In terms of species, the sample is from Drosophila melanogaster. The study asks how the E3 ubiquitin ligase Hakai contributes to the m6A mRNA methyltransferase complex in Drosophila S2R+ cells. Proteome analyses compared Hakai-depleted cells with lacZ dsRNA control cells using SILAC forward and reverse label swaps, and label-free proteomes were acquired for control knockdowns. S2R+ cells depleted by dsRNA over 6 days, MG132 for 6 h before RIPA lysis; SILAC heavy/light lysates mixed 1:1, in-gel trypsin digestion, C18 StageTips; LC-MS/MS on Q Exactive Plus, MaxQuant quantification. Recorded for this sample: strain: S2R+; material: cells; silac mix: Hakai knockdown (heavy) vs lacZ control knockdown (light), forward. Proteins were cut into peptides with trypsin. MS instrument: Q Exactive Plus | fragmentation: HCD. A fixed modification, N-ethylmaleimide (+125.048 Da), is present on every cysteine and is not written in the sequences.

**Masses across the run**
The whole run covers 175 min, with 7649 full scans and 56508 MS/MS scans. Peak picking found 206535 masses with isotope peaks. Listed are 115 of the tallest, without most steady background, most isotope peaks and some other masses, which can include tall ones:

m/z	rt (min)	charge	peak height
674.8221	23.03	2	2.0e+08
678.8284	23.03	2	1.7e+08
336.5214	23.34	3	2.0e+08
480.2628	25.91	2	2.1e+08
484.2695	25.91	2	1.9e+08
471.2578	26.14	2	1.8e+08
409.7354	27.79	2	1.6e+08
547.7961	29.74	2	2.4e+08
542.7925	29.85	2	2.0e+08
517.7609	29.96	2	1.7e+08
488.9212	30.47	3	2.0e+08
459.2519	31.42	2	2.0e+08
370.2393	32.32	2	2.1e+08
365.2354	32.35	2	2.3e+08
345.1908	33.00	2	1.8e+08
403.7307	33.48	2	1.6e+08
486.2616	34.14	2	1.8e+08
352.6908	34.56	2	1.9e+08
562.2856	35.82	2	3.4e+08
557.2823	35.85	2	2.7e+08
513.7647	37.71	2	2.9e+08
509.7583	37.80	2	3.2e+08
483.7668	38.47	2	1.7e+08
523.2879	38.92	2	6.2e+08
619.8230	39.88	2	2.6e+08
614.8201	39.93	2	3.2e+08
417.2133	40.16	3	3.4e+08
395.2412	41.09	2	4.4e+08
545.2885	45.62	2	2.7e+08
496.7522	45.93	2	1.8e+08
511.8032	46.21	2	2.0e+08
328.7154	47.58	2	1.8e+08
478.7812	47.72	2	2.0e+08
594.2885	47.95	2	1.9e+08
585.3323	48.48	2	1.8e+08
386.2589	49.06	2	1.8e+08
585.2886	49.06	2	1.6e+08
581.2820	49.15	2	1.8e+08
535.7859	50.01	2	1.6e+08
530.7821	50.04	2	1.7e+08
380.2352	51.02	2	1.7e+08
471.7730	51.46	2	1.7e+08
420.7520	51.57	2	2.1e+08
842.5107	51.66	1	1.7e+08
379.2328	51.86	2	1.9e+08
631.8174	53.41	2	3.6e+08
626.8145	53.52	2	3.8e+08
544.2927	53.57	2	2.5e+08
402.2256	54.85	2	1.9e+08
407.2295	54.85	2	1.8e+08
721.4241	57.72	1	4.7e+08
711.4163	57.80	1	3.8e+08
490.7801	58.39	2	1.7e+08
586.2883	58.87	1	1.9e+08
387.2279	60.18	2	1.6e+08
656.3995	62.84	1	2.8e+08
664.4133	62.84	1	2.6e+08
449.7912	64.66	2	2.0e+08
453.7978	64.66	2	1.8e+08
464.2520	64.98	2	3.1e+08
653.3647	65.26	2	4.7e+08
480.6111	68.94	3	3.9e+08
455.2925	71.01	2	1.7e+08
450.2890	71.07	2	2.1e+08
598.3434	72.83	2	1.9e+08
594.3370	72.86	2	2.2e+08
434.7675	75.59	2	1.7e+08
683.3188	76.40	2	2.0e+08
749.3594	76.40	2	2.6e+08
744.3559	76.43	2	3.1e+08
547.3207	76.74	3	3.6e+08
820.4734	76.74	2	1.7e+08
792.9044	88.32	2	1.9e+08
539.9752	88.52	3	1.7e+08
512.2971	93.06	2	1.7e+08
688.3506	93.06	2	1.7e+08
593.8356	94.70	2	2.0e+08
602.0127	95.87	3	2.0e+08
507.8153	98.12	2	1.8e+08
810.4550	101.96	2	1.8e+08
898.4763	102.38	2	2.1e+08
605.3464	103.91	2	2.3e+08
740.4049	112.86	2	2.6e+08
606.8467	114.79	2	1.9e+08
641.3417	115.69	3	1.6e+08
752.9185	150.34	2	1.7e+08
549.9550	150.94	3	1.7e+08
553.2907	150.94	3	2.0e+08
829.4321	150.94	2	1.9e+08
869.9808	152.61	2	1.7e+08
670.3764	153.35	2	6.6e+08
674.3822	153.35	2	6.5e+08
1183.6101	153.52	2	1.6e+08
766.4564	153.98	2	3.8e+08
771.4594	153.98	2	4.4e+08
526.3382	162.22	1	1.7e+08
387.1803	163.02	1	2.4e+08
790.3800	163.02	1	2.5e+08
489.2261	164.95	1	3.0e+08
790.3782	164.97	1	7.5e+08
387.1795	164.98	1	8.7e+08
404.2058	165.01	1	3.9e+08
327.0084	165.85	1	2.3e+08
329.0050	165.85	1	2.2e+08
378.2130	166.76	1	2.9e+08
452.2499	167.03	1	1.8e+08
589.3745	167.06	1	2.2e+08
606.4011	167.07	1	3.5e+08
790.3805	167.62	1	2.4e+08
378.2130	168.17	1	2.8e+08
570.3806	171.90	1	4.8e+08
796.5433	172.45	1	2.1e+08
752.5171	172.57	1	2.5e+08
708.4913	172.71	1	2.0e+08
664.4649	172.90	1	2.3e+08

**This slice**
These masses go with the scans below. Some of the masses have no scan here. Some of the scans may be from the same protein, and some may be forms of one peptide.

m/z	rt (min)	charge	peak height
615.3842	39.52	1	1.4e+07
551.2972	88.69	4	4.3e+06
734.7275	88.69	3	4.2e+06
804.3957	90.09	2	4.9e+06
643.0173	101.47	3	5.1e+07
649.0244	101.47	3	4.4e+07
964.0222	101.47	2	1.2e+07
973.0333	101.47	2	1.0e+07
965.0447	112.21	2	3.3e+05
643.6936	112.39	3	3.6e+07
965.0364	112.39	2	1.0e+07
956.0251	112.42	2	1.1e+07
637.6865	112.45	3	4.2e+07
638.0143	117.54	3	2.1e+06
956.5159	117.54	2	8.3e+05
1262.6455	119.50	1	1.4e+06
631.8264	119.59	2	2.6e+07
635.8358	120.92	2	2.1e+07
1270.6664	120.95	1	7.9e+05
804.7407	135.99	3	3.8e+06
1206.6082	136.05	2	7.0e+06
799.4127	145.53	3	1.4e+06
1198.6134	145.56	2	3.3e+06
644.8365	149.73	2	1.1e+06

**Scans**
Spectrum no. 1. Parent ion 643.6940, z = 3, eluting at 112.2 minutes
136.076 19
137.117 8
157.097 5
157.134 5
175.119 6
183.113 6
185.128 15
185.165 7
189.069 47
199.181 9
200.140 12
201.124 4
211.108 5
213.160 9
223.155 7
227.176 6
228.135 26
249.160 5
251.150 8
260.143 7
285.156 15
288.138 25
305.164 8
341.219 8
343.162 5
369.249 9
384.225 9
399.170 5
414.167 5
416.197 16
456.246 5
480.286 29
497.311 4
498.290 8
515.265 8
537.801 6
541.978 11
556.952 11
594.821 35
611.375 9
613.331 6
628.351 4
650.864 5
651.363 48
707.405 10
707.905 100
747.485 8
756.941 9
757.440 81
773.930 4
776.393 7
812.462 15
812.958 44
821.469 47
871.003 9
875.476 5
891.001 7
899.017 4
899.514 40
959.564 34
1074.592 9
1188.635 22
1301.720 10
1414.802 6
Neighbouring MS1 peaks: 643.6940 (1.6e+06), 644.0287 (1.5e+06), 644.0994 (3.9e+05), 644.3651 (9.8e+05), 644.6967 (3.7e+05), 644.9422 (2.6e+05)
Best hit: MGVQVLINDPDK[Label:13C(6)15N(2)]LEAIR[Label:13C(6)15N(4)]
ID confidence: high
From: T-complex protein 1 subunit alpha (CCT1, P12613)
Peaks accounted for: 157.097: int(GV) | 185.128: y1 | 185.165: int(VL-CO) | 189.069: b2 | 199.181: int(LI-CO) | 200.140: int(VQ-CO) | 213.160: int(VL) | 227.176: int(LI) | 228.135: int(VQ) | 260.143: a3 | 285.156: int(GVQ) | 288.138: b3 | 341.219: int(QVL) | 343.162: int(IND) | 369.249: y3 | 384.225: int(GVQV) | 399.170: b4-NH3 | 416.197: b4 | 456.246: int(LIND) | 480.286: y8++ | 498.290: y4 | 515.265: b5 | 537.801: y9++ | 594.821: y10++ | 611.375: y5 | 628.351: b6 | 651.363: y11++ | 707.905: y12++ | 747.485: y6 | 757.440: y13++ | 812.462: y14-H2O++ | 812.958: y14-NH3++ | 821.469: y14++ | 871.003: y15++ | 891.001: y16-NH3++ | 899.514: y16++ | 959.564: y8 | 1074.592: y9 | 1188.635: y10 | 1301.720: y11 | 1414.802: y12

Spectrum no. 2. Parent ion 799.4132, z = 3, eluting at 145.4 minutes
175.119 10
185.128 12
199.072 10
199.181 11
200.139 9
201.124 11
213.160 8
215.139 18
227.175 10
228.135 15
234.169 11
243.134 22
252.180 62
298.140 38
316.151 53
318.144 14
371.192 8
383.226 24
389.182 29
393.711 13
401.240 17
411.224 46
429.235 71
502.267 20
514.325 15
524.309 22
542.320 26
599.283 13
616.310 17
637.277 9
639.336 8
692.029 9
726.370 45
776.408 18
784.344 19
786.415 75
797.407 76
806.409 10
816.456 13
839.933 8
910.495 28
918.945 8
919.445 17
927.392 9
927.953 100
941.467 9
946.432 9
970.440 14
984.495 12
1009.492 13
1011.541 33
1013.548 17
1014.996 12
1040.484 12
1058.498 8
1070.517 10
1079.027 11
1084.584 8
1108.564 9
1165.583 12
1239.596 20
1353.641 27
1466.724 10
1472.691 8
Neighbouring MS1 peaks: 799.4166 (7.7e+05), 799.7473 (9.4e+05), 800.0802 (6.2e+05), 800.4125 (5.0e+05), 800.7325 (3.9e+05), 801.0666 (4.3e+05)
Best hit: ESVLIPGYALNCTIASQQMPK[Label:13C(6)15N(2)]
ID confidence: high
From: T-complex protein 1 subunit alpha (CCT1, P12613)
Peaks accounted for: 185.128: int(AL) | 199.072: b2-H2O | 199.181: int(LI-CO) | 200.139: int(LN-CO) | 213.160: int(VL) | 215.139: int(TI) | 227.175: int(LI) | 228.135: int(LN) | 234.169: y2-H2O | 252.180: y2 | 298.140: b3-H2O | 316.151: b3 | 318.144: int(PGY) | 389.182: int(PGYA) | 401.240: a4 | 411.224: b4-H2O | 429.235: b4 | 502.267: int(PGYAL) | 514.325: a5 | 524.309: b5-H2O | 542.320: b5 | 616.310: int(PGYALN) | 639.336: y5 | 726.370: y6 | 797.407: y7 | 910.495: y8 | 918.945: y16-H2O++ | 919.445: y16-NH3++ | 927.953: y16++ | 984.495: y17++ | 1011.541: y9 | 1239.596: y10 | 1353.641: y11 | 1466.724: y12

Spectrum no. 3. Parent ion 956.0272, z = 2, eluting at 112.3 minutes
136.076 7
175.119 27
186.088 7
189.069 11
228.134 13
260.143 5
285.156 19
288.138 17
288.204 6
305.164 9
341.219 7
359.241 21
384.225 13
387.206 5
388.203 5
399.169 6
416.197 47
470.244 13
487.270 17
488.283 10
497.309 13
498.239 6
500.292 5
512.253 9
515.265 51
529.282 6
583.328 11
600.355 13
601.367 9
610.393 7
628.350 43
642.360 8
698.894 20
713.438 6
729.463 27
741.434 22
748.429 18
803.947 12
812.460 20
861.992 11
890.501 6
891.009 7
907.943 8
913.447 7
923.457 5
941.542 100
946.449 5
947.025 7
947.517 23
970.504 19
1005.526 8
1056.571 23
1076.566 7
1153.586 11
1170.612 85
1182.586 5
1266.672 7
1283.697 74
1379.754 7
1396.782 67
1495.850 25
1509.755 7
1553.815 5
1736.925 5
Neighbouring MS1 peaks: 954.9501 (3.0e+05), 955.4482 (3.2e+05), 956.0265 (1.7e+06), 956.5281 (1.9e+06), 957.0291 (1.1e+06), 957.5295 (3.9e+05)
Against scan 1, the neutral mass is about 18.02 Da lighter. The peaks in common include scan 1's b2, b3, b4, b5 and b6. Moved by the same mass: scan 1's y6 to 729.463, y8 to 941.542, y9 to 1056.571, y10 to 1170.612, y11 to 1283.697.
Best hit: MGVQVLINDPDKLEAIR
ID confidence: high
From: T-complex protein 1 subunit alpha (CCT1, P12613)
Peaks accounted for: 175.119: y1 | 189.069: b2 | 228.134: int(VQ) | 260.143: a3 | 285.156: int(GVQ) | 288.138: b3 | 288.204: y2 | 341.219: int(QVL) | 359.241: y3 | 384.225: int(GVQV) | 388.203: a4 | 399.169: b4-NH3 | 416.197: b4 | 487.270: a5 | 488.283: y4 | 498.239: b5-NH3 | 515.265: b5 | 600.355: a6 | 601.367: y5 | 628.350: b6 | 698.894: y12++ | 713.438: a7 | 729.463: y6 | 741.434: b7 | 748.429: y13++ | 803.947: y14-NH3++ | 812.460: y14++ | 861.992: y15++ | 890.501: y16++ | 891.009: y16++ isotope | 941.542: y8 | 947.025: precursor-H2O++ | 947.517: precursor-NH3++ | 970.504: b9 | 1056.571: y9 | 1153.586: y10-NH3 | 1170.612: y10 | 1182.586: b11 | 1266.672: y11-NH3 | 1283.697: y11 | 1379.754: y12-NH3 | 1396.782: y12 | 1495.850: y13 | 1736.925: b16

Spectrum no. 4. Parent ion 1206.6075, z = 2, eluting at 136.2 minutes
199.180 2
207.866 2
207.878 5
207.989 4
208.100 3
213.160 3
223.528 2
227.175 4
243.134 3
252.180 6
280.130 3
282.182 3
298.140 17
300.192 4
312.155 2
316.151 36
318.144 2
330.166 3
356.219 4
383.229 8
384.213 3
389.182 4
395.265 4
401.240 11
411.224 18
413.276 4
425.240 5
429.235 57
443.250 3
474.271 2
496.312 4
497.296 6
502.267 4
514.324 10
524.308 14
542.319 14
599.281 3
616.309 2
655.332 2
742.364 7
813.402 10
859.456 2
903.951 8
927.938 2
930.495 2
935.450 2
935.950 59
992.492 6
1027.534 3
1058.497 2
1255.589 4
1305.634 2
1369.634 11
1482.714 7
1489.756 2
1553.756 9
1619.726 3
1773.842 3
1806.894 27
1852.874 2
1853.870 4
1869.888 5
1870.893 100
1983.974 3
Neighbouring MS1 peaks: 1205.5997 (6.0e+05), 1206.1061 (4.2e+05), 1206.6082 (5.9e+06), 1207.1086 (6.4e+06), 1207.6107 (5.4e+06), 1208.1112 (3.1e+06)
Compared with scan 2, this peptide measures about 15.98 Da heavier. Recurring here: that scan's b3, b4, b5 and y2. Moved by the same mass: scan 2's y5 to 655.332, y6 to 742.364, y7 to 813.402, y9 to 1027.534, y10 to 1255.589.
Best hit: ESVLIPGYALNCTIASQQM[Oxidation]PK[Label:13C(6)15N(2)]
ID confidence: high
From: T-complex protein 1 subunit alpha (CCT1, P12613)
Peaks accounted for: 199.180: int(LI-CO) | 213.160: int(VL) | 227.175: int(LI) | 252.180: y2 | 282.182: int(SVL-H2O) | 298.140: b3-H2O | 300.192: int(SVL) | 316.151: b3 | 318.144: int(PGY) | 389.182: int(PGYA) | 401.240: a4 | 411.224: b4-H2O | 413.276: int(SVLI) | 429.235: b4 | 502.267: int(PGYAL) | 514.324: a5 | 524.308: b5-H2O | 542.319: b5 | 616.309: int(PGYALN) | 655.332: y5 | 742.364: y6 | 813.402: y7 | 859.456: b8 | 903.951: y16-CH4SO++ | 930.495: b9 | 935.950: y16++ | 992.492: y17++ | 1027.534: y9 | 1255.589: y10 | 1305.634: y11-CH4SO | 1369.634: y11 | 1482.714: y12 | 1489.756: y13-CH4SO | 1553.756: y13 | 1773.842: y15 | 1806.894: y16-CH4SO | 1852.874: y16-H2O | 1853.870: y16-NH3 | 1870.893: y16 | 1983.974: y17

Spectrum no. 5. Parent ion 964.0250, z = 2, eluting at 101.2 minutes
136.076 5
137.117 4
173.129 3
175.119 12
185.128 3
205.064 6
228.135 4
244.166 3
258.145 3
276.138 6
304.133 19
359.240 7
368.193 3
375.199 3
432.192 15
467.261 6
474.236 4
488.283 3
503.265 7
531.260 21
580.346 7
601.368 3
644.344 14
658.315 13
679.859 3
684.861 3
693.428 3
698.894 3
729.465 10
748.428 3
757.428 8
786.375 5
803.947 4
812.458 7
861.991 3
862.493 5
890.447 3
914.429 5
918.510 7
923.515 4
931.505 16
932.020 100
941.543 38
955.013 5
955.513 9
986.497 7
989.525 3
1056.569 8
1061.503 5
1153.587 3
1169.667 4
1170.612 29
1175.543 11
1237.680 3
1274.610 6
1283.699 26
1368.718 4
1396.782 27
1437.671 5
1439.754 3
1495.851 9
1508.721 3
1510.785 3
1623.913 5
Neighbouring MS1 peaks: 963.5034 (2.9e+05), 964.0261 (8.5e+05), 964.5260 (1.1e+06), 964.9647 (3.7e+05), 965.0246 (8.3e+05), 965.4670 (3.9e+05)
Relative to scan 3, the neutral mass is about 16.00 Da heavier. Shared peaks include scan 3's y10, y11, y12, y12++, y13, y13++, y14++ and y15++. Shifted by that mass: that scan's b2 to 205.064, b3 to 304.133, b4 to 432.192, b5 to 531.260, b6 to 644.344.
Best hit: M[Oxidation]GVQVLINDPDKLEAIR
ID confidence: high
From: T-complex protein 1 subunit alpha (CCT1, P12613)
Peaks accounted for: 175.119: y1 | 185.128: int(AI) | 205.064: b2 | 228.135: int(VQ) | 276.138: a3 | 304.133: b3 | 359.240: y3 | 368.193: b4-CH4SO | 432.192: b4 | 467.261: b5-CH4SO | 488.283: y4 | 503.265: a5 | 531.260: b5 | 580.346: b6-CH4SO | 601.368: y5 | 644.344: b6 | 693.428: b7-CH4SO | 698.894: y12++ | 729.465: y6 | 748.428: y13++ | 757.428: b7 | 803.947: y14-NH3++ | 812.458: y14++ | 861.991: y15++ | 862.493: y15++ isotope | 932.020: precursor-CH4SO++ | 941.543: y8 | 955.013: precursor-H2O++ | 955.513: precursor-NH3++ | 986.497: b9 | 1056.569: y9 | 1153.587: y10-NH3 | 1170.612: y10 | 1283.699: y11 | 1396.782: y12 | 1439.754: b13 | 1495.851: y13 | 1623.913: y14

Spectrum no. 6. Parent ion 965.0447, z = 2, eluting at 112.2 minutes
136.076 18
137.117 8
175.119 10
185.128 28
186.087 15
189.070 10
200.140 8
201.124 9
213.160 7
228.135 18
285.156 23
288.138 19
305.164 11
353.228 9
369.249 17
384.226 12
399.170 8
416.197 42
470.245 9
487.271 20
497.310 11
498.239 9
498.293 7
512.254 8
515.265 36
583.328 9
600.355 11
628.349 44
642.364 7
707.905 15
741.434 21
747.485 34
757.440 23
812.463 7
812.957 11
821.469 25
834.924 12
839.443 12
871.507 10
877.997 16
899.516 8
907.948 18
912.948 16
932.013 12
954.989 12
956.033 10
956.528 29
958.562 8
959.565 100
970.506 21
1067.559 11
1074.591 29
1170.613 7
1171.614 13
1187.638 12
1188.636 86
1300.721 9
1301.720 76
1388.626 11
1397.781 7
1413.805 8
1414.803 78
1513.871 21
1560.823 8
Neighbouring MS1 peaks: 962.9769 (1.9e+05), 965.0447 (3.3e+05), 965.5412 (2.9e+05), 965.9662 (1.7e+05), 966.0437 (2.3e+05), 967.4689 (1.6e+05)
Same neutral mass as scan 1, in a different charge state and at about the same time. The peaks in common include that scan's y9, y10, y11, y12, y12++, y13++, y14++ and y16++.
Best hit: MGVQVLINDPDK[Label:13C(6)15N(2)]LEAIR[Label:13C(6)15N(4)]
ID confidence: fairly high
From: T-complex protein 1 subunit alpha (CCT1, P12613)
Peaks accounted for: 185.128: y1 | 189.070: b2 | 200.140: int(VQ-CO) | 213.160: int(VL) | 228.135: int(VQ) | 285.156: int(GVQ) | 288.138: b3 | 369.249: y3 | 384.226: int(GVQV) | 399.170: b4-NH3 | 416.197: b4 | 487.271: a5 | 498.239: b5-NH3 | 498.293: y4 | 515.265: b5 | 600.355: a6 | 628.349: b6 | 642.364: y11-H2O++ | 707.905: y12++ | 741.434: b7 | 747.485: y6 | 757.440: y13++ | 812.463: y14-H2O++ | 812.957: y14-NH3++ | 821.469: y14++ | 899.516: y16++ | 956.033: precursor-H2O++ | 956.528: precursor-NH3++ | 959.565: y8 | 970.506: b9 | 1067.559: b10 | 1074.591: y9 | 1171.614: y10-NH3 | 1188.636: y10 | 1301.720: y11 | 1397.781: y12-NH3 | 1414.803: y12 | 1513.871: y13 | 1560.823: b14

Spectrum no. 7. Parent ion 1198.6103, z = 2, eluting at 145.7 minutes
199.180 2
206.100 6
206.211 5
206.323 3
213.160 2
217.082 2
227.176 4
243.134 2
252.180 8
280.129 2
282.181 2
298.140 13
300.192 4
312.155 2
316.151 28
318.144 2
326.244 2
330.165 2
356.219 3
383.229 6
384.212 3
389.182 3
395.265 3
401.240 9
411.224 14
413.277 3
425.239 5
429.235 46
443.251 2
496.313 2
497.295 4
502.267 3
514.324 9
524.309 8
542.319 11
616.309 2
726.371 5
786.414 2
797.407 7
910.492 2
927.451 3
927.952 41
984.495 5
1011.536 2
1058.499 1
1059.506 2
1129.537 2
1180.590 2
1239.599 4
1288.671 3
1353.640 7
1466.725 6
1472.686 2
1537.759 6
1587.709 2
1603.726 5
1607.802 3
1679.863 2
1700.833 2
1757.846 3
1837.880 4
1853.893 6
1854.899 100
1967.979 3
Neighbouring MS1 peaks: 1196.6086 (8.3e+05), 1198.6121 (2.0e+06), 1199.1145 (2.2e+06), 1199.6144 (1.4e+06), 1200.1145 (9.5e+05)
Same neutral mass as scan 2, in a different charge state and at about the same time. Recurring here: that scan's y7, y8, y9, y10, y11, y12, y16++ and y17++.
Best hit: ESVLIPGYALNCTIASQQMPK[Label:13C(6)15N(2)]
ID confidence: high
From: T-complex protein 1 subunit alpha (CCT1, P12613)
Peaks accounted for: 199.180: int(LI-CO) | 213.160: int(VL) | 217.082: b2 | 227.176: int(LI) | 252.180: y2 | 282.181: int(SVL-H2O) | 298.140: b3-H2O | 300.192: int(SVL) | 316.151: b3 | 318.144: int(PGY) | 326.244: int(VLI) | 389.182: int(PGYA) | 401.240: a4 | 411.224: b4-H2O | 413.277: int(SVLI) | 429.235: b4 | 502.267: int(PGYAL) | 514.324: a5 | 524.309: b5-H2O | 542.319: b5 | 616.309: int(PGYALN) | 726.371: y6 | 797.407: y7 | 910.492: y8 | 927.952: y16++ | 984.495: y17++ | 1011.536: y9 | 1239.599: y10 | 1353.640: y11 | 1466.725: y12 | 1537.759: y13 | 1700.833: y14 | 1837.880: y16-NH3 | 1854.899: y16 | 1967.979: y17

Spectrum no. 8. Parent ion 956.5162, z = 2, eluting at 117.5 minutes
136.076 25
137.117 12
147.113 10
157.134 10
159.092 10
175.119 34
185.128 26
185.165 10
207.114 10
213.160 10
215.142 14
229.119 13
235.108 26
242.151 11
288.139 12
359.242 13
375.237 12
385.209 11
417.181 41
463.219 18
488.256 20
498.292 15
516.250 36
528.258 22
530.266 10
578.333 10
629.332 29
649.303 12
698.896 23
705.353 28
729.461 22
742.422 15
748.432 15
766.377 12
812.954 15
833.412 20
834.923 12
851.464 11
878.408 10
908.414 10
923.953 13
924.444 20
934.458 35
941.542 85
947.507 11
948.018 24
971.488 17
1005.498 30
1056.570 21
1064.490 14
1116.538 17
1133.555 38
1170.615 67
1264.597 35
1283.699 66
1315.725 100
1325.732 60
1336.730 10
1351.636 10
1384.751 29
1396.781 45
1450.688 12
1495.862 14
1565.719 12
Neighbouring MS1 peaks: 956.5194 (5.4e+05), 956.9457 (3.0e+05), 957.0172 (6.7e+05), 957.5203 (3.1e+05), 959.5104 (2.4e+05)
Relative to scan 3, this peptide measures about 0.98 Da heavier. Recurring here: that scan's y8, y9, y10, y11, y12, y12++, y13 and y13++. Shifted by that mass: scan 3's b4 to 417.181, b5 to 516.250, b6 to 629.332, b7 to 742.422, b9 to 971.488.
Best hit: MGVQ[Deamidated]VLINDPDKLEAIR
ID confidence: high
From: T-complex protein 1 subunit alpha (CCT1, P12613)
Peaks accounted for: 157.134: int(AI-CO) | 175.119: y1 | 185.128: int(AI) | 185.165: int(VL-CO) | 213.160: int(VL) | 229.119: int(VQ[Deamidated]) | 288.139: b3 | 359.242: y3 | 385.209: int(GVQ[Deamidated]V) | 417.181: b4 | 488.256: a5 | 516.250: b5 | 629.332: b6 | 698.896: y12++ | 729.461: y6 | 742.422: b7 | 748.432: y13++ | 812.954: y14++ | 941.542: y8 | 947.507: precursor-H2O++ | 971.488: b9 | 1056.570: y9 | 1170.615: y10 | 1283.699: y11 | 1396.781: y12 | 1495.862: y13

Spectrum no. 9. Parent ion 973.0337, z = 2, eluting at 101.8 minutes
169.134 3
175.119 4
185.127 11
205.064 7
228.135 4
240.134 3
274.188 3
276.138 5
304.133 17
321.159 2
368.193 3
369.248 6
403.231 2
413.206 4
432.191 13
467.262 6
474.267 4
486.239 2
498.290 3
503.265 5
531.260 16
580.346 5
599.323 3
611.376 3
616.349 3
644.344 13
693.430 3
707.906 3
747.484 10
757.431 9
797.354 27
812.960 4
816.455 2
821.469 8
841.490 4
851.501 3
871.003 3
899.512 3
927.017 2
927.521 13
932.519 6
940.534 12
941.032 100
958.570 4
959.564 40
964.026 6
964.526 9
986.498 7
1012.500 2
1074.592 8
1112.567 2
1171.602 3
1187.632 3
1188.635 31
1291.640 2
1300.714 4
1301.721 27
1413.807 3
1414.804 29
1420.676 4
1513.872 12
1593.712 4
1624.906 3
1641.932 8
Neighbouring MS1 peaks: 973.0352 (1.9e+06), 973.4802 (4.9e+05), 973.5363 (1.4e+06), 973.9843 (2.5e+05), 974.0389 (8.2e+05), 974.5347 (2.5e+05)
Relative to scan 6, the neutral mass is about 15.98 Da heavier. The peaks in common include scan 6's y9, y10, y11, y12, y12++, y13, y14++ and y16++. Moved by the same mass: that scan's b9 to 986.498.
Best hit: M[Oxidation]GVQVLINDPDK[Label:13C(6)15N(2)]LEAIR[Label:13C(6)15N(4)]
ID confidence: high
From: T-complex protein 1 subunit alpha (CCT1, P12613)
Peaks accounted for: 185.127: y1 | 205.064: b2 | 228.135: int(VQ) | 240.134: b3-CH4SO | 276.138: a3 | 304.133: b3 | 368.193: b4-CH4SO | 369.248: y3 | 432.191: b4 | 467.262: b5-CH4SO | 498.290: y4 | 503.265: a5 | 531.260: b5 | 580.346: b6-CH4SO | 611.376: y5 | 616.349: a6 | 644.344: b6 | 693.430: b7-CH4SO | 707.906: y12++ | 747.484: y6 | 757.431: b7 | 812.960: y14-NH3++ | 821.469: y14++ | 871.003: y15++ | 899.512: y16++ | 941.032: precursor-CH4SO++ | 959.564: y8 | 964.026: precursor-H2O++ | 964.526: precursor-NH3++ | 986.498: b9 | 1074.592: y9 | 1171.602: y10-NH3 | 1188.635: y10 | 1301.721: y11 | 1414.804: y12 | 1513.872: y13 | 1624.906: y14-NH3 | 1641.932: y14

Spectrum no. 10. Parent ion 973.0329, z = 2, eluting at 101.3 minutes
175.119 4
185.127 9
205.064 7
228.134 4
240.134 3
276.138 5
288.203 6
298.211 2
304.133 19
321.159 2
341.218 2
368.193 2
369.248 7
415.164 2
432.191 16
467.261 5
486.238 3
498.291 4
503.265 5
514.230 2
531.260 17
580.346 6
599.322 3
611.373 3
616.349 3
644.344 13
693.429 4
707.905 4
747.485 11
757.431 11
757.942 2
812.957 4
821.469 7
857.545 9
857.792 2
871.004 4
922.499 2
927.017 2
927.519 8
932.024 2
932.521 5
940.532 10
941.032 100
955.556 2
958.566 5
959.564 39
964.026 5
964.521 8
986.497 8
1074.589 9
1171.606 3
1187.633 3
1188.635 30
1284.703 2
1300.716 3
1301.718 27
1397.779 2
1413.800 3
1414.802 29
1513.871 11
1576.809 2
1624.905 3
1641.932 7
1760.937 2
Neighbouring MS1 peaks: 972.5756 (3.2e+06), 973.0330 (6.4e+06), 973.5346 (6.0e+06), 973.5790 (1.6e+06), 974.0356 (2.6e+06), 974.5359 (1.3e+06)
The same precursor as scan 9 and at about the same time. Shared peaks include that scan's y10, y11, y12, y12++, y13, y14, y14++ and y15++.
Best hit: M[Oxidation]GVQVLINDPDK[Label:13C(6)15N(2)]LEAIR[Label:13C(6)15N(4)]
ID confidence: high
From: T-complex protein 1 subunit alpha (CCT1, P12613)
Peaks accounted for: 185.127: y1 | 205.064: b2 | 228.134: int(VQ) | 240.134: b3-CH4SO | 276.138: a3 | 298.211: y2 | 304.133: b3 | 341.218: int(QVL) | 368.193: b4-CH4SO | 369.248: y3 | 415.164: b4-NH3 | 432.191: b4 | 467.261: b5-CH4SO | 498.291: y4 | 503.265: a5 | 514.230: b5-NH3 | 531.260: b5 | 580.346: b6-CH4SO | 611.373: y5 | 616.349: a6 | 644.344: b6 | 693.429: b7-CH4SO | 707.905: y12++ | 747.485: y6 | 757.431: b7 | 812.957: y14-NH3++ | 821.469: y14++ | 871.004: y15++ | 922.499: b9-CH4SO | 941.032: precursor-CH4SO++ | 959.564: y8 | 964.026: precursor-H2O++ | 964.521: precursor-NH3++ | 986.497: b9 | 1074.589: y9 | 1171.606: y10-NH3 | 1188.635: y10 | 1284.703: y11-NH3 | 1301.718: y11 | 1397.779: y12-NH3 | 1414.802: y12 | 1513.871: y13 | 1576.809: b14 | 1624.905: y14-NH3 | 1641.932: y14 | 1760.937: b16

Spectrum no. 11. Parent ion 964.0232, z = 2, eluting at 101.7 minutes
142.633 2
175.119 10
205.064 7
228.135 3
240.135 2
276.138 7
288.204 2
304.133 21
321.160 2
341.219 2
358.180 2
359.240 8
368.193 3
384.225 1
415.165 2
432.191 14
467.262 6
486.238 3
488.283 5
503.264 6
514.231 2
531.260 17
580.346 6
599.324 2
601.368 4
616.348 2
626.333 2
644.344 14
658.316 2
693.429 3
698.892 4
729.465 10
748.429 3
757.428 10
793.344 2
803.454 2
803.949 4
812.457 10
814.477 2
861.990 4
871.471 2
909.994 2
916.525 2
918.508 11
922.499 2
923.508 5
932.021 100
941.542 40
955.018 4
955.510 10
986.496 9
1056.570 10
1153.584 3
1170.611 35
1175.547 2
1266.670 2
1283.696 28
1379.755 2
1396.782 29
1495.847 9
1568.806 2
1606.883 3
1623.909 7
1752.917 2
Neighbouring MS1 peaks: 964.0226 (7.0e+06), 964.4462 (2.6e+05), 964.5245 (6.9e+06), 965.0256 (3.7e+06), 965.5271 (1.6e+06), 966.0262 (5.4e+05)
Same precursor as scan 5 and at about the same time. The peaks in common include that scan's y11, y12, y12++, y13, y13++, y14, y14++ and y15++.
Best hit: M[Oxidation]GVQVLINDPDKLEAIR
ID confidence: high
From: T-complex protein 1 subunit alpha (CCT1, P12613)
Peaks accounted for: 175.119: y1 | 205.064: b2 | 228.135: int(VQ) | 240.135: b3-CH4SO | 276.138: a3 | 288.204: y2 | 304.133: b3 | 341.219: int(QVL) | 359.240: y3 | 368.193: b4-CH4SO | 384.225: int(GVQV) | 415.165: b4-NH3 | 432.191: b4 | 467.262: b5-CH4SO | 488.283: y4 | 503.264: a5 | 514.231: b5-NH3 | 531.260: b5 | 580.346: b6-CH4SO | 601.368: y5 | 616.348: a6 | 626.333: b6-H2O | 644.344: b6 | 693.429: b7-CH4SO | 698.892: y12++ | 729.465: y6 | 748.429: y13++ | 757.428: b7 | 803.454: y14-H2O++ | 803.949: y14-NH3++ | 812.457: y14++ | 861.990: y15++ | 871.471: b8 | 922.499: b9-CH4SO | 932.021: precursor-CH4SO++ | 941.542: y8 | 955.018: precursor-H2O++ | 955.510: precursor-NH3++ | 986.496: b9 | 1056.570: y9 | 1153.584: y10-NH3 | 1170.611: y10 | 1266.670: y11-NH3 | 1283.696: y11 | 1379.755: y12-NH3 | 1396.782: y12 | 1495.847: y13 | 1568.806: b14 | 1606.883: y14-NH3 | 1623.909: y14 | 1752.917: b16

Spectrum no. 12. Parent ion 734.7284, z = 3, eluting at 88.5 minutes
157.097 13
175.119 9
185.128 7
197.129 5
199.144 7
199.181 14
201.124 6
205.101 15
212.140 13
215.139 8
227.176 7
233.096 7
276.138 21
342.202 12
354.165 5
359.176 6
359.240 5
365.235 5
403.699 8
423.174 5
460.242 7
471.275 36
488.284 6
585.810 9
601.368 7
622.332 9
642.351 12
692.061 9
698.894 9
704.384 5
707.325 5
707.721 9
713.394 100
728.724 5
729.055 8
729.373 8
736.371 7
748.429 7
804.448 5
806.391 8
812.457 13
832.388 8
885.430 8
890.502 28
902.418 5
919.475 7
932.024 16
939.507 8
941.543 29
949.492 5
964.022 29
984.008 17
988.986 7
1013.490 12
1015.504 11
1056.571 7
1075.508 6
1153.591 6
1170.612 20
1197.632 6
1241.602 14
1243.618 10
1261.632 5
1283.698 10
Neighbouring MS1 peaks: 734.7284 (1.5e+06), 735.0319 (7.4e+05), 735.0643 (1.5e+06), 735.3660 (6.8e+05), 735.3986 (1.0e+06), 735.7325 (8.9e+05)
Relative to scan 5, the neutral mass is about 275.13 Da heavier. Recurring here: that scan's y5, y8, y9, y10, y11, y12++, y13++ and y14++. Moved by the same mass: scan 5's b4 to 707.325 (b6 here), b5 to 806.391 (b7 here), b6 to 919.475 (b8 here), b9 to 1261.632 (b11 here).
Best hit: M[Oxidation]KM[Oxidation]GVQVLINDPDKLEAIR
ID confidence: high
From: T-complex protein 1 subunit alpha (CCT1, P12613)
Peaks accounted for: 157.097: int(GV) | 175.119: y1 | 185.128: int(AI) | 199.181: int(LI-CO) | 212.140: b2-CH4SO | 227.176: int(LI) | 276.138: b2 | 354.165: b6++ | 359.176: b3-CH4SO | 359.240: y3 | 365.235: y6++ | 403.699: b7++ | 423.174: b3 | 460.242: b8++ | 471.275: y8++ | 488.284: y4 | 585.810: y10++ | 601.368: y5 | 642.351: y11++ | 698.894: y12++ | 707.325: b6 | 713.394: precursor-CH4SO+++ | 728.724: precursor-H2O+++ | 729.055: precursor-NH3+++ | 748.429: y13++ | 806.391: b7 | 812.457: y14++ | 890.502: y16++ | 919.475: b8 | 932.024: y17-CH4SO++ | 941.543: y8 | 964.022: y17++ | 1056.571: y9 | 1153.591: y10-NH3 | 1170.612: y10 | 1197.632: b11-CH4SO | 1243.618: b11-H2O | 1261.632: b11 | 1283.698: y11

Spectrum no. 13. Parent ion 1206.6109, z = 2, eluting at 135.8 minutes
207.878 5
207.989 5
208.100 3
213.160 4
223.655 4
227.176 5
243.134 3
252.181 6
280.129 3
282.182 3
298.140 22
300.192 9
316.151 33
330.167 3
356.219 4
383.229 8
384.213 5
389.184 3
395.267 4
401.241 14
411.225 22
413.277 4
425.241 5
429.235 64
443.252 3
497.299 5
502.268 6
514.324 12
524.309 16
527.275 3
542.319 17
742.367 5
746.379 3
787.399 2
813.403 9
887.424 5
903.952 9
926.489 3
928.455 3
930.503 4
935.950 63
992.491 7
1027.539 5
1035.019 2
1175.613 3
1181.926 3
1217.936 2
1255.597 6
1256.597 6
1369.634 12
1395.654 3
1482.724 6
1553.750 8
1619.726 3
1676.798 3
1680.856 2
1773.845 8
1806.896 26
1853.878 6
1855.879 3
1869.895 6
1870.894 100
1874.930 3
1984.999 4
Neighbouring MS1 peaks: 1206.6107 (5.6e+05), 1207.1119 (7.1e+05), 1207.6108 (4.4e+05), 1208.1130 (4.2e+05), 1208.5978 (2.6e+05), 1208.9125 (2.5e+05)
Same precursor as scan 4 and at about the same time. The peaks in common include scan 4's y10, y11, y12, y13, y15, y16, y16++ and y17++.
Best hit: ESVLIPGYALNCTIASQQM[Oxidation]PK[Label:13C(6)15N(2)]
ID confidence: high
From: T-complex protein 1 subunit alpha (CCT1, P12613)
Peaks accounted for: 213.160: int(VL) | 227.176: int(LI) | 252.181: y2 | 282.182: int(SVL-H2O) | 298.140: b3-H2O | 300.192: int(SVL) | 316.151: b3 | 389.184: int(PGYA) | 401.241: a4 | 411.225: b4-H2O | 413.277: int(SVLI) | 429.235: b4 | 502.268: int(PGYAL) | 514.324: a5 | 524.309: b5-H2O | 527.275: y4 | 542.319: b5 | 742.367: y6 | 813.403: y7 | 887.424: y15++ | 903.952: y16-CH4SO++ | 926.489: y8 | 930.503: b9 | 935.950: y16++ | 992.491: y17++ | 1027.539: y9 | 1255.597: y10 | 1256.597: y10 isotope | 1369.634: y11 | 1482.724: y12 | 1553.750: y13 | 1773.845: y15 | 1806.896: y16-CH4SO | 1853.878: y16-NH3 | 1870.894: y16

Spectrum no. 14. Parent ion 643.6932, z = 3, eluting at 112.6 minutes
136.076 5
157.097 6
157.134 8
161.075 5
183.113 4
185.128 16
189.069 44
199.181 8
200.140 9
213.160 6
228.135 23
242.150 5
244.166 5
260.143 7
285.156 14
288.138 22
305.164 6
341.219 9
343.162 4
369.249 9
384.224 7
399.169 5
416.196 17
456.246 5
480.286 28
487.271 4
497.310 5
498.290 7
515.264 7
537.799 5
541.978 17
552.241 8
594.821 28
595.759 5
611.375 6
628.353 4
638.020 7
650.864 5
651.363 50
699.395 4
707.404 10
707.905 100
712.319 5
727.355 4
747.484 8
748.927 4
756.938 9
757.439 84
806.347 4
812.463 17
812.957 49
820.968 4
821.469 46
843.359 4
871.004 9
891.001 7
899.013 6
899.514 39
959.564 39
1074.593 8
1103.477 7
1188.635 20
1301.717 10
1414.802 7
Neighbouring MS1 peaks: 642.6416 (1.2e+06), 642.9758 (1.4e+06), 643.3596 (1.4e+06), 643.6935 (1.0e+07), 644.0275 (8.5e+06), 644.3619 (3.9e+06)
Same precursor as scan 1 and at about the same time. Recurring here: that scan's y11, y11++, y12, y12++, y13++, y14++, y15++ and y16++.
Best hit: MGVQVLINDPDK[Label:13C(6)15N(2)]LEAIR[Label:13C(6)15N(4)]
ID confidence: high
From: T-complex protein 1 subunit alpha (CCT1, P12613)
Peaks accounted for: 157.097: int(GV) | 161.075: a2 | 185.128: y1 | 189.069: b2 | 200.140: int(VQ-CO) | 213.160: int(VL) | 228.135: int(VQ) | 260.143: a3 | 285.156: int(GVQ) | 288.138: b3 | 341.219: int(QVL) | 343.162: int(IND) | 369.249: y3 | 384.224: int(GVQV) | 399.169: b4-NH3 | 416.196: b4 | 456.246: int(LIND) | 480.286: y8++ | 487.271: a5 | 498.290: y4 | 515.264: b5 | 537.799: y9++ | 594.821: y10++ | 611.375: y5 | 628.353: b6 | 638.020: precursor-NH3+++ | 651.363: y11++ | 699.395: y12-NH3++ | 707.905: y12++ | 747.484: y6 | 748.927: y13-NH3++ | 757.439: y13++ | 812.463: y14-H2O++ | 812.957: y14-NH3++ | 821.469: y14++ | 871.004: y15++ | 891.001: y16-NH3++ | 899.514: y16++ | 959.564: y8 | 1074.593: y9 | 1188.635: y10 | 1301.717: y11 | 1414.802: y12

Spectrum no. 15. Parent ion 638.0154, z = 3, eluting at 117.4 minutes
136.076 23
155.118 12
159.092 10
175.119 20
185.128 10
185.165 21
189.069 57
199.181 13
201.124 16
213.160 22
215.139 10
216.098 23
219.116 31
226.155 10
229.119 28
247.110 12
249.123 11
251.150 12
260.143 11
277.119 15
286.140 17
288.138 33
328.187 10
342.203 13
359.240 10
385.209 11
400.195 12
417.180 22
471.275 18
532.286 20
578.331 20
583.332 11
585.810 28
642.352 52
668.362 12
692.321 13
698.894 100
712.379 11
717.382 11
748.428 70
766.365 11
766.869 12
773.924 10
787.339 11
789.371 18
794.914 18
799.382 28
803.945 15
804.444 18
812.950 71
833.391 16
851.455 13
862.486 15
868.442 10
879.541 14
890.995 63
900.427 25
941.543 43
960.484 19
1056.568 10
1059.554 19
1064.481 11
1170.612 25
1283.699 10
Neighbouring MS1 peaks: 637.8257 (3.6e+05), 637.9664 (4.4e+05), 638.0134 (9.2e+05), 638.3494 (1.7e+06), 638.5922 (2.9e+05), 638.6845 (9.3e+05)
The same neutral mass as scan 8, in a different charge state and at about the same time. Recurring here: that scan's y3, y8, y9, y10, y11, y12++, y13++ and y14++.
Best hit: MGVQ[Deamidated]VLINDPDKLEAIR
ID confidence: high
From: T-complex protein 1 subunit alpha (CCT1, P12613)
Peaks accounted for: 175.119: y1 | 185.128: int(AI) | 185.165: int(VL-CO) | 189.069: b2 | 201.124: int(VQ[Deamidated]-CO) | 213.160: int(VL) | 229.119: int(VQ[Deamidated]) | 260.143: a3 | 286.140: int(GVQ[Deamidated]) | 288.138: b3 | 328.187: int(VQ[Deamidated]V) | 342.203: int(Q[Deamidated]VL) | 359.240: y3 | 385.209: int(GVQ[Deamidated]V) | 417.180: b4 | 471.275: y8++ | 585.810: y10++ | 642.352: y11++ | 698.894: y12++ | 748.428: y13++ | 803.945: y14-H2O++ | 804.444: y14-NH3++ | 812.950: y14++ | 862.486: y15++ | 890.995: y16++ | 941.543: y8 | 1056.568: y9 | 1170.612: y10 | 1283.699: y11

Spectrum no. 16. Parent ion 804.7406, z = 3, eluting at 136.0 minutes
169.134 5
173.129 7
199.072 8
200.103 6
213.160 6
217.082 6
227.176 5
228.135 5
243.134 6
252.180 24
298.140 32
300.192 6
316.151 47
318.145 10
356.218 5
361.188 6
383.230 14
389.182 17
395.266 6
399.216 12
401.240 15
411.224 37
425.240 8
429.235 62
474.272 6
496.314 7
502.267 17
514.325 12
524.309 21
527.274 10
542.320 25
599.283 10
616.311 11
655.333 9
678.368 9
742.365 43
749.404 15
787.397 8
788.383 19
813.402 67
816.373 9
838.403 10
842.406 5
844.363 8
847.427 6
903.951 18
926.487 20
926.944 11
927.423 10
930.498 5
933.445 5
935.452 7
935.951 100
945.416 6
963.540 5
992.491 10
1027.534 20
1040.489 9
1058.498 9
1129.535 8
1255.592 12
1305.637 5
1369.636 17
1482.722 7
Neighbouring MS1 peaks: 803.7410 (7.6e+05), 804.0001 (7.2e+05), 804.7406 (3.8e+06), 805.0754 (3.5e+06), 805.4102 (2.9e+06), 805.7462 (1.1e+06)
The same neutral mass as scan 4, at another charge and at about the same time. Shared peaks include that scan's y6, y7, y9, y10, y11, y12, y16++ and y17++.
Best hit: ESVLIPGYALNCTIASQQM[Oxidation]PK[Label:13C(6)15N(2)]
ID confidence: high
From: T-complex protein 1 subunit alpha (CCT1, P12613)
Peaks accounted for: 199.072: b2-H2O | 213.160: int(VL) | 217.082: b2 | 227.176: int(LI) | 228.135: int(LN) | 252.180: y2 | 298.140: b3-H2O | 300.192: int(SVL) | 316.151: b3 | 318.145: int(PGY) | 389.182: int(PGYA) | 399.216: y3 | 401.240: a4 | 411.224: b4-H2O | 429.235: b4 | 502.267: int(PGYAL) | 514.325: a5 | 524.309: b5-H2O | 527.274: y4 | 542.320: b5 | 616.311: int(PGYALN) | 655.333: y5 | 678.368: y6-CH4SO | 742.365: y6 | 749.404: y7-CH4SO | 813.402: y7 | 903.951: y16-CH4SO++ | 926.487: y8 | 926.944: y16-H2O++ | 930.498: b9 | 935.951: y16++ | 963.540: y9-CH4SO | 992.491: y17++ | 1027.534: y9 | 1255.592: y10 | 1305.637: y11-CH4SO | 1369.636: y11 | 1482.722: y12

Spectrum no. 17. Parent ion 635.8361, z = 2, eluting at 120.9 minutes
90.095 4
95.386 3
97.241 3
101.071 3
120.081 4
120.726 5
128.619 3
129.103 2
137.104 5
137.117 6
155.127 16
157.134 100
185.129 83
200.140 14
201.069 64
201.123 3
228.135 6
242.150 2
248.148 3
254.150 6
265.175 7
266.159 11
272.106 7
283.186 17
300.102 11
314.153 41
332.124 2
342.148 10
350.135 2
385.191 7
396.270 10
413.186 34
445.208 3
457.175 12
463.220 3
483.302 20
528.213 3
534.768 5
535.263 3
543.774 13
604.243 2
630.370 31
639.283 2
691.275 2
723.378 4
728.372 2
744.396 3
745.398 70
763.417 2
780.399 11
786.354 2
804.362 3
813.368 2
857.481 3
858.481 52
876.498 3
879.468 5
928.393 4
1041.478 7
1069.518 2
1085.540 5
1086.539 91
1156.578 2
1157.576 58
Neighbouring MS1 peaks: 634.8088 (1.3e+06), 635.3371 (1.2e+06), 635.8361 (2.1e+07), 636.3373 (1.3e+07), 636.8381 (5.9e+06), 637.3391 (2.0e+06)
Best hit: IACLDFSLQK[Label:13C(6)15N(2)]
ID confidence: high
From: T-complex protein 1 subunit alpha (CCT1, P12613)
Peaks accounted for: 101.071: Imm-Q | 120.081: Imm-F | 137.117: y1-H2O | 155.127: y1 | 157.134: a2 | 185.129: b2 | 201.123: int(SL) | 242.150: int(LQ) | 265.175: y2-H2O | 266.159: y2-NH3 | 272.106: int(AC-CO) | 283.186: y2 | 300.102: int(AC) | 314.153: int(CL-CO) | 332.124: int(DFS-H2O) | 342.148: int(CL) | 350.135: int(DFS) | 385.191: a3 | 396.270: y3 | 413.186: b3 | 457.175: int(CLD) | 463.220: int(LDFS) | 483.302: y4 | 528.213: int(ACLD) | 534.768: y8-H2O++ | 535.263: y8-NH3++ | 543.774: y8++ | 604.243: int(CLDF) | 630.370: y5 | 728.372: y6-NH3 | 745.398: y6 | 858.481: y7 | 1069.518: y8-NH3 | 1086.539: y8 | 1157.576: y9

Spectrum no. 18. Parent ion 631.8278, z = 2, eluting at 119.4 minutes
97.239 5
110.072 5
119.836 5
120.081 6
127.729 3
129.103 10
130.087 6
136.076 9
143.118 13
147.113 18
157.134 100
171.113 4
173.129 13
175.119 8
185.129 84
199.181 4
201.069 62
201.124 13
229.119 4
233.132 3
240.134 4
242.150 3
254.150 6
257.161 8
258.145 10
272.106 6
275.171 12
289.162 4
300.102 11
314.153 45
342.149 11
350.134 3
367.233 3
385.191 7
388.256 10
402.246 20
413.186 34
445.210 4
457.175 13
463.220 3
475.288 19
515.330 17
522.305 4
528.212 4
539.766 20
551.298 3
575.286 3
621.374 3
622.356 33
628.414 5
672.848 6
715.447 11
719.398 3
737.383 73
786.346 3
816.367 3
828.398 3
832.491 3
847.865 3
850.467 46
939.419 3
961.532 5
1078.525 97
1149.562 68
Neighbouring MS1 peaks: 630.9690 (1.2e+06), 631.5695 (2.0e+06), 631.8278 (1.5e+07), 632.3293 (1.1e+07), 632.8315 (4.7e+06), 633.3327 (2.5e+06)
Against scan 17, the neutral mass is about 8.02 Da lighter. Shared peaks include that scan's b2 and b3. Moved by the same mass: that scan's y1 to 147.113, y2 to 275.171, y3 to 388.256, y4 to 475.288, y5 to 622.356.
Best hit: IACLDFSLQK
ID confidence: high
From: T-complex protein 1 subunit alpha (CCT1, P12613)
Peaks accounted for: 120.081: Imm-F | 129.103: y1-H2O | 130.087: y1-NH3 | 147.113: y1 | 157.134: a2 | 173.129: int(SL-CO) | 185.129: b2 | 201.124: int(SL) | 229.119: int(LD) | 242.150: int(LQ) | 257.161: y2-H2O | 258.145: y2-NH3 | 272.106: int(AC-CO) | 275.171: y2 | 300.102: int(AC) | 314.153: int(CL-CO) | 342.149: int(CL) | 350.134: int(DFS) | 385.191: a3 | 388.256: y3 | 413.186: b3 | 457.175: int(CLD) | 463.220: int(LDFS) | 475.288: y4 | 528.212: int(ACLD) | 539.766: y8++ | 575.286: y9++ | 622.356: y5 | 737.383: y6 | 850.467: y7 | 1078.525: y8 | 1149.562: y9

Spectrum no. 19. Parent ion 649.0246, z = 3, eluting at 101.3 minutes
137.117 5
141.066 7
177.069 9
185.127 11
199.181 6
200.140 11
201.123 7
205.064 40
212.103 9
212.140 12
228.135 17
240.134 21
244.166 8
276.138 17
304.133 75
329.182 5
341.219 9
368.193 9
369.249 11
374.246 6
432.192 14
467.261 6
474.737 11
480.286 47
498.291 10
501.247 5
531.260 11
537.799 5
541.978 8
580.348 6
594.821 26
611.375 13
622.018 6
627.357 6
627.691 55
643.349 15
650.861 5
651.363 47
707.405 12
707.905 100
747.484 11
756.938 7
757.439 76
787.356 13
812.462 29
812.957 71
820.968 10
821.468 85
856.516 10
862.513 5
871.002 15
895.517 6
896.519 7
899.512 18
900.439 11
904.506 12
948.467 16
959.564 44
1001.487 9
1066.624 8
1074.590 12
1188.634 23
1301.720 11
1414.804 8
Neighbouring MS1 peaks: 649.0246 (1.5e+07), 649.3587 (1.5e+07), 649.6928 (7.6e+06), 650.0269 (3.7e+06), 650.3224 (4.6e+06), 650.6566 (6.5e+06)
The same neutral mass as scan 10, at another charge and at about the same time. The peaks in common include scan 10's y8, y9, y10, y11, y12, y12++, y14++ and y15++.
Best hit: M[Oxidation]GVQVLINDPDK[Label:13C(6)15N(2)]LEAIR[Label:13C(6)15N(4)]
ID confidence: high
From: T-complex protein 1 subunit alpha (CCT1, P12613)
Peaks accounted for: 141.066: b2-CH4SO | 177.069: a2 | 185.127: y1 | 200.140: int(VQ-CO) | 205.064: b2 | 228.135: int(VQ) | 240.134: b3-CH4SO | 276.138: a3 | 304.133: b3 | 341.219: int(QVL) | 368.193: b4-CH4SO | 369.249: y3 | 374.246: y6++ | 432.192: b4 | 467.261: b5-CH4SO | 480.286: y8++ | 498.291: y4 | 531.260: b5 | 537.799: y9++ | 580.348: b6-CH4SO | 594.821: y10++ | 611.375: y5 | 627.691: precursor-CH4SO+++ | 643.349: precursor-NH3+++ | 651.363: y11++ | 707.905: y12++ | 747.484: y6 | 812.462: y14-H2O++ | 812.957: y14-NH3++ | 821.468: y14++ | 862.513: y7 | 871.002: y15++ | 899.512: y16++ | 959.564: y8 | 1074.590: y9 | 1188.634: y10 | 1301.720: y11 | 1414.804: y12

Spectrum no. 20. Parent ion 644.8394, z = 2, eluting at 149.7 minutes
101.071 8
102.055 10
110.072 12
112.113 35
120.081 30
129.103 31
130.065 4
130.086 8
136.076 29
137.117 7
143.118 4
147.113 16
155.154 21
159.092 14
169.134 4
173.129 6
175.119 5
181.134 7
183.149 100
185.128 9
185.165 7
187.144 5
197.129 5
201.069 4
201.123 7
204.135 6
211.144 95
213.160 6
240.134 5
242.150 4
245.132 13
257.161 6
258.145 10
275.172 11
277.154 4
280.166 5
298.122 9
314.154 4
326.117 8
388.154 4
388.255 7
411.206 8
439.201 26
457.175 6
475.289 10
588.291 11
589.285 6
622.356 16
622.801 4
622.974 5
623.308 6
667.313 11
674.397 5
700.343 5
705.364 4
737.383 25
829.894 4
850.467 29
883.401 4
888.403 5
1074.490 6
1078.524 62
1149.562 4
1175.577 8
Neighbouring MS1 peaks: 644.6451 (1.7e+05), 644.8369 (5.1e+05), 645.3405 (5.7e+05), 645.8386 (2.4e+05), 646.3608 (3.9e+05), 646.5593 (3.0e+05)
Against scan 18, the neutral mass is about 26.02 Da heavier. The peaks in common include scan 18's y2, y3, y4, y5, y6, y7, y8 and y9. Shifted by that mass: scan 18's b3 to 439.201.
Best hit: [Delta:H(2)C(2)]-IACLDFSLQK
ID confidence: medium
From: T-complex protein 1 subunit alpha (CCT1, P12613), if the peptide is right
Peaks accounted for: 101.071: Imm-Q | 112.113: a1 | 120.081: Imm-F | 129.103: y1-H2O | 130.086: y1-NH3 | 147.113: y1 | 173.129: int(SL-CO) | 183.149: a2 | 201.123: int(SL) | 211.144: b2 | 242.150: int(LQ) | 257.161: y2-H2O | 258.145: y2-NH3 | 275.172: y2 | 388.255: y3 | 411.206: a3 | 439.201: b3 | 457.175: int(CLD) | 475.289: y4 | 622.356: y5 | 667.313: b5 | 737.383: y6 | 850.467: y7 | 883.401: b7-H2O | 1078.524: y8 | 1149.562: y9

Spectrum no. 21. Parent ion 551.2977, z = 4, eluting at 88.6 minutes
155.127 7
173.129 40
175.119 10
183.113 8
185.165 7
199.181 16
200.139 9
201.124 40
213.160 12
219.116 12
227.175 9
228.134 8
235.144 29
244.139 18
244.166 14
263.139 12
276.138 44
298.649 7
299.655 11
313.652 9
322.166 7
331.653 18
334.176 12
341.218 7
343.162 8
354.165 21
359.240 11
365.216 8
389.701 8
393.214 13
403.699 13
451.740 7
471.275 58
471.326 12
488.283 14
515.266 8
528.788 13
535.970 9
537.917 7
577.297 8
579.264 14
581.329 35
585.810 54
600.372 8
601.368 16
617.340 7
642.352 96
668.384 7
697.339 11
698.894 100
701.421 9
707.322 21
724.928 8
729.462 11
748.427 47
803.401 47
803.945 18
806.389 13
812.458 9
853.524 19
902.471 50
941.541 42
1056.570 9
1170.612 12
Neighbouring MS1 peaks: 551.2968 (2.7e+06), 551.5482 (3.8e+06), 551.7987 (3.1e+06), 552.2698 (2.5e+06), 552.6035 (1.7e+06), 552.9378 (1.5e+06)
Same neutral mass as scan 12, at another charge and at about the same time. Recurring here: that scan's y8++, y9, y10, y10++, y11++, y12++, y13++ and y14++.
Best hit: M[Oxidation]KM[Oxidation]GVQVLINDPDKLEAIR
ID confidence: high
From: T-complex protein 1 subunit alpha (CCT1, P12613)
Peaks accounted for: 175.119: y1 | 185.165: int(VL-CO) | 199.181: int(LI-CO) | 200.139: int(VQ-CO) | 213.160: int(VL) | 227.175: int(LI) | 228.134: int(VQ) | 276.138: b2 | 341.218: int(QVL) | 343.162: int(IND) | 354.165: b6++ | 359.240: y3 | 403.699: b7++ | 471.275: y8++ | 488.283: y4 | 515.266: b5-CH4SO | 528.788: y9++ | 577.297: y10-NH3++ | 579.264: b5 | 585.810: y10++ | 601.368: y5 | 642.352: y11++ | 698.894: y12++ | 707.322: b6 | 729.462: y6 | 748.427: y13++ | 803.945: y14-NH3++ | 806.389: b7 | 812.458: y14++ | 941.541: y8 | 1056.570: y9 | 1170.612: y10

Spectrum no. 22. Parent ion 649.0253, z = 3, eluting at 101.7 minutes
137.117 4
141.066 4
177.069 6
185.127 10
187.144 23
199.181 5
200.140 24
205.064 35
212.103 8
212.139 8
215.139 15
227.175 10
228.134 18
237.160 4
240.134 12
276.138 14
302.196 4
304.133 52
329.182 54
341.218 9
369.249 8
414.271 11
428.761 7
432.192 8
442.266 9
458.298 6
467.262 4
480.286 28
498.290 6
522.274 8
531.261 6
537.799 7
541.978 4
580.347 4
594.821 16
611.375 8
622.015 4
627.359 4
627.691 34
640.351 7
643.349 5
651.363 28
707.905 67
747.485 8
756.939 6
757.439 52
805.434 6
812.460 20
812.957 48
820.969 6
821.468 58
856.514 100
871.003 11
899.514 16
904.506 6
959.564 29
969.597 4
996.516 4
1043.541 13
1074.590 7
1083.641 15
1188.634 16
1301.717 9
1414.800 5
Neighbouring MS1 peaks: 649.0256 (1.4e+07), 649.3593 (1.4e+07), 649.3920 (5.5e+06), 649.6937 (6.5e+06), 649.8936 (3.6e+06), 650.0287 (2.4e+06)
The same neutral mass as scan 9, in a different charge state and at about the same time. Recurring here: scan 9's y9, y10, y11, y12, y12++, y14++, y15++ and y16++.
Best hit: M[Oxidation]GVQVLINDPDK[Label:13C(6)15N(2)]LEAIR[Label:13C(6)15N(4)]
ID confidence: high
From: T-complex protein 1 subunit alpha (CCT1, P12613)
Peaks accounted for: 141.066: b2-CH4SO | 177.069: a2 | 185.127: y1 | 199.181: int(LI-CO) | 200.140: int(VQ-CO) | 205.064: b2 | 227.175: int(LI) | 228.134: int(VQ) | 240.134: b3-CH4SO | 276.138: a3 | 304.133: b3 | 341.218: int(QVL) | 369.249: y3 | 432.192: b4 | 467.262: b5-CH4SO | 480.286: y8++ | 498.290: y4 | 531.261: b5 | 537.799: y9++ | 580.347: b6-CH4SO | 594.821: y10++ | 611.375: y5 | 627.691: precursor-CH4SO+++ | 643.349: precursor-NH3+++ | 651.363: y11++ | 707.905: y12++ | 747.485: y6 | 812.460: y14-H2O++ | 812.957: y14-NH3++ | 821.468: y14++ | 871.003: y15++ | 899.514: y16++ | 959.564: y8 | 1074.590: y9 | 1188.634: y10 | 1301.717: y11 | 1414.800: y12

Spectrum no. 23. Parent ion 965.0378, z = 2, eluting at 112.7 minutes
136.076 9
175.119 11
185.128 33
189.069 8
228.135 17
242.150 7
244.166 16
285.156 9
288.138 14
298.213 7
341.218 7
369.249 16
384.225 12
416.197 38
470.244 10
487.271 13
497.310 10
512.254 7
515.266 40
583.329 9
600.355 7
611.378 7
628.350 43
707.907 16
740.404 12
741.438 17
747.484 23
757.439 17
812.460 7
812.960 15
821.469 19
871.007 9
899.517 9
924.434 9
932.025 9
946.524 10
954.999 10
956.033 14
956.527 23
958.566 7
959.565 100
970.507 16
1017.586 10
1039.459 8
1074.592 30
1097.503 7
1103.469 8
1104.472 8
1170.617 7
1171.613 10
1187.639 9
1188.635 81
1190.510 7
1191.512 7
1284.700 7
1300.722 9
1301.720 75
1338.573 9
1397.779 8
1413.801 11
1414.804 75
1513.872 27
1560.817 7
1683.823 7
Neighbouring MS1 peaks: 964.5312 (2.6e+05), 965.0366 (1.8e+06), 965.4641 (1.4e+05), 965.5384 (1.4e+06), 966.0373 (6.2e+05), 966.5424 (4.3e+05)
The same neutral mass as scan 1, at another charge and at about the same time. Recurring here: scan 1's y10, y11, y12, y12++, y13++, y14++, y15++ and y16++.
Best hit: MGVQVLINDPDK[Label:13C(6)15N(2)]LEAIR[Label:13C(6)15N(4)]
ID confidence: high
From: T-complex protein 1 subunit alpha (CCT1, P12613)
Peaks accounted for: 185.128: y1 | 189.069: b2 | 228.135: int(VQ) | 285.156: int(GVQ) | 288.138: b3 | 298.213: y2 | 341.218: int(QVL) | 369.249: y3 | 384.225: int(GVQV) | 416.197: b4 | 487.271: a5 | 515.266: b5 | 600.355: a6 | 611.378: y5 | 628.350: b6 | 707.907: y12++ | 741.438: b7 | 747.484: y6 | 757.439: y13++ | 812.460: y14-H2O++ | 812.960: y14-NH3++ | 821.469: y14++ | 871.007: y15++ | 899.517: y16++ | 956.033: precursor-H2O++ | 956.527: precursor-NH3++ | 959.565: y8 | 970.507: b9 | 1074.592: y9 | 1170.617: y10-H2O | 1171.613: y10-NH3 | 1188.635: y10 | 1284.700: y11-NH3 | 1301.720: y11 | 1397.779: y12-NH3 | 1414.804: y12 | 1513.872: y13 | 1560.817: b14

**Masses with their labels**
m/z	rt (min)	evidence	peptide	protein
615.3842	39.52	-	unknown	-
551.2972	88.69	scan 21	M[Oxidation]KM[Oxidation]GVQVLINDPDKLEAIR	CCT1
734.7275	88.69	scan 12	M[Oxidation]KM[Oxidation]GVQVLINDPDKLEAIR	CCT1
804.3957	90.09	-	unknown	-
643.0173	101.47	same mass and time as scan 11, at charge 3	M[Oxidation]GVQVLINDPDKLEAIR	CCT1
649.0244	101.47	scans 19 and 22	M[Oxidation]GVQVLINDPDK[Label:13C(6)15N(2)]LEAIR[Label:13C(6)15N(4)]	CCT1
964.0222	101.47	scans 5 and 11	M[Oxidation]GVQVLINDPDKLEAIR	CCT1
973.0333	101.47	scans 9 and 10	M[Oxidation]GVQVLINDPDK[Label:13C(6)15N(2)]LEAIR[Label:13C(6)15N(4)]	CCT1
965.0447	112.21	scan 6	MGVQVLINDPDK[Label:13C(6)15N(2)]LEAIR[Label:13C(6)15N(4)]	CCT1
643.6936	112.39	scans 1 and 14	MGVQVLINDPDK[Label:13C(6)15N(2)]LEAIR[Label:13C(6)15N(4)]	CCT1
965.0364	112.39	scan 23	MGVQVLINDPDK[Label:13C(6)15N(2)]LEAIR[Label:13C(6)15N(4)]	CCT1
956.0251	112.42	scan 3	MGVQVLINDPDKLEAIR	CCT1
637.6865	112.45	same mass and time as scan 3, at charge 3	MGVQVLINDPDKLEAIR	CCT1
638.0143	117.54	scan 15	MGVQ[Deamidated]VLINDPDKLEAIR	CCT1
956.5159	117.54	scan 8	MGVQ[Deamidated]VLINDPDKLEAIR	CCT1
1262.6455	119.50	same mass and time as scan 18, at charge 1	IACLDFSLQK	CCT1
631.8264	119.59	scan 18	IACLDFSLQK	CCT1
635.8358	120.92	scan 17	IACLDFSLQK[Label:13C(6)15N(2)]	CCT1
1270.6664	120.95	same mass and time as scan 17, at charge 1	IACLDFSLQK[Label:13C(6)15N(2)]	CCT1
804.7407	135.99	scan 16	ESVLIPGYALNCTIASQQM[Oxidation]PK[Label:13C(6)15N(2)]	CCT1
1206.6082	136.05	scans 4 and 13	ESVLIPGYALNCTIASQQM[Oxidation]PK[Label:13C(6)15N(2)]	CCT1
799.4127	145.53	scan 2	ESVLIPGYALNCTIASQQMPK[Label:13C(6)15N(2)]	CCT1
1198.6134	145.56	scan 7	ESVLIPGYALNCTIASQQMPK[Label:13C(6)15N(2)]	CCT1
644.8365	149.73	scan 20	[Delta:H(2)C(2)]-IACLDFSLQK (uncertain)	CCT1, if the peptide is right

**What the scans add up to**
- Scans 1, 2, 3, 4, 5, 6, 7, 8, 9, 10, 11, 12, 13, 14, 15, 16, 17, 18, 19, 21, 22 and 23: 4 peptides of T-complex protein 1 subunit alpha (CCT1, P12613). These scans cover residues 210-230, 237-246 and 249-267 of its 557 residues. Scan 20 may belong here too.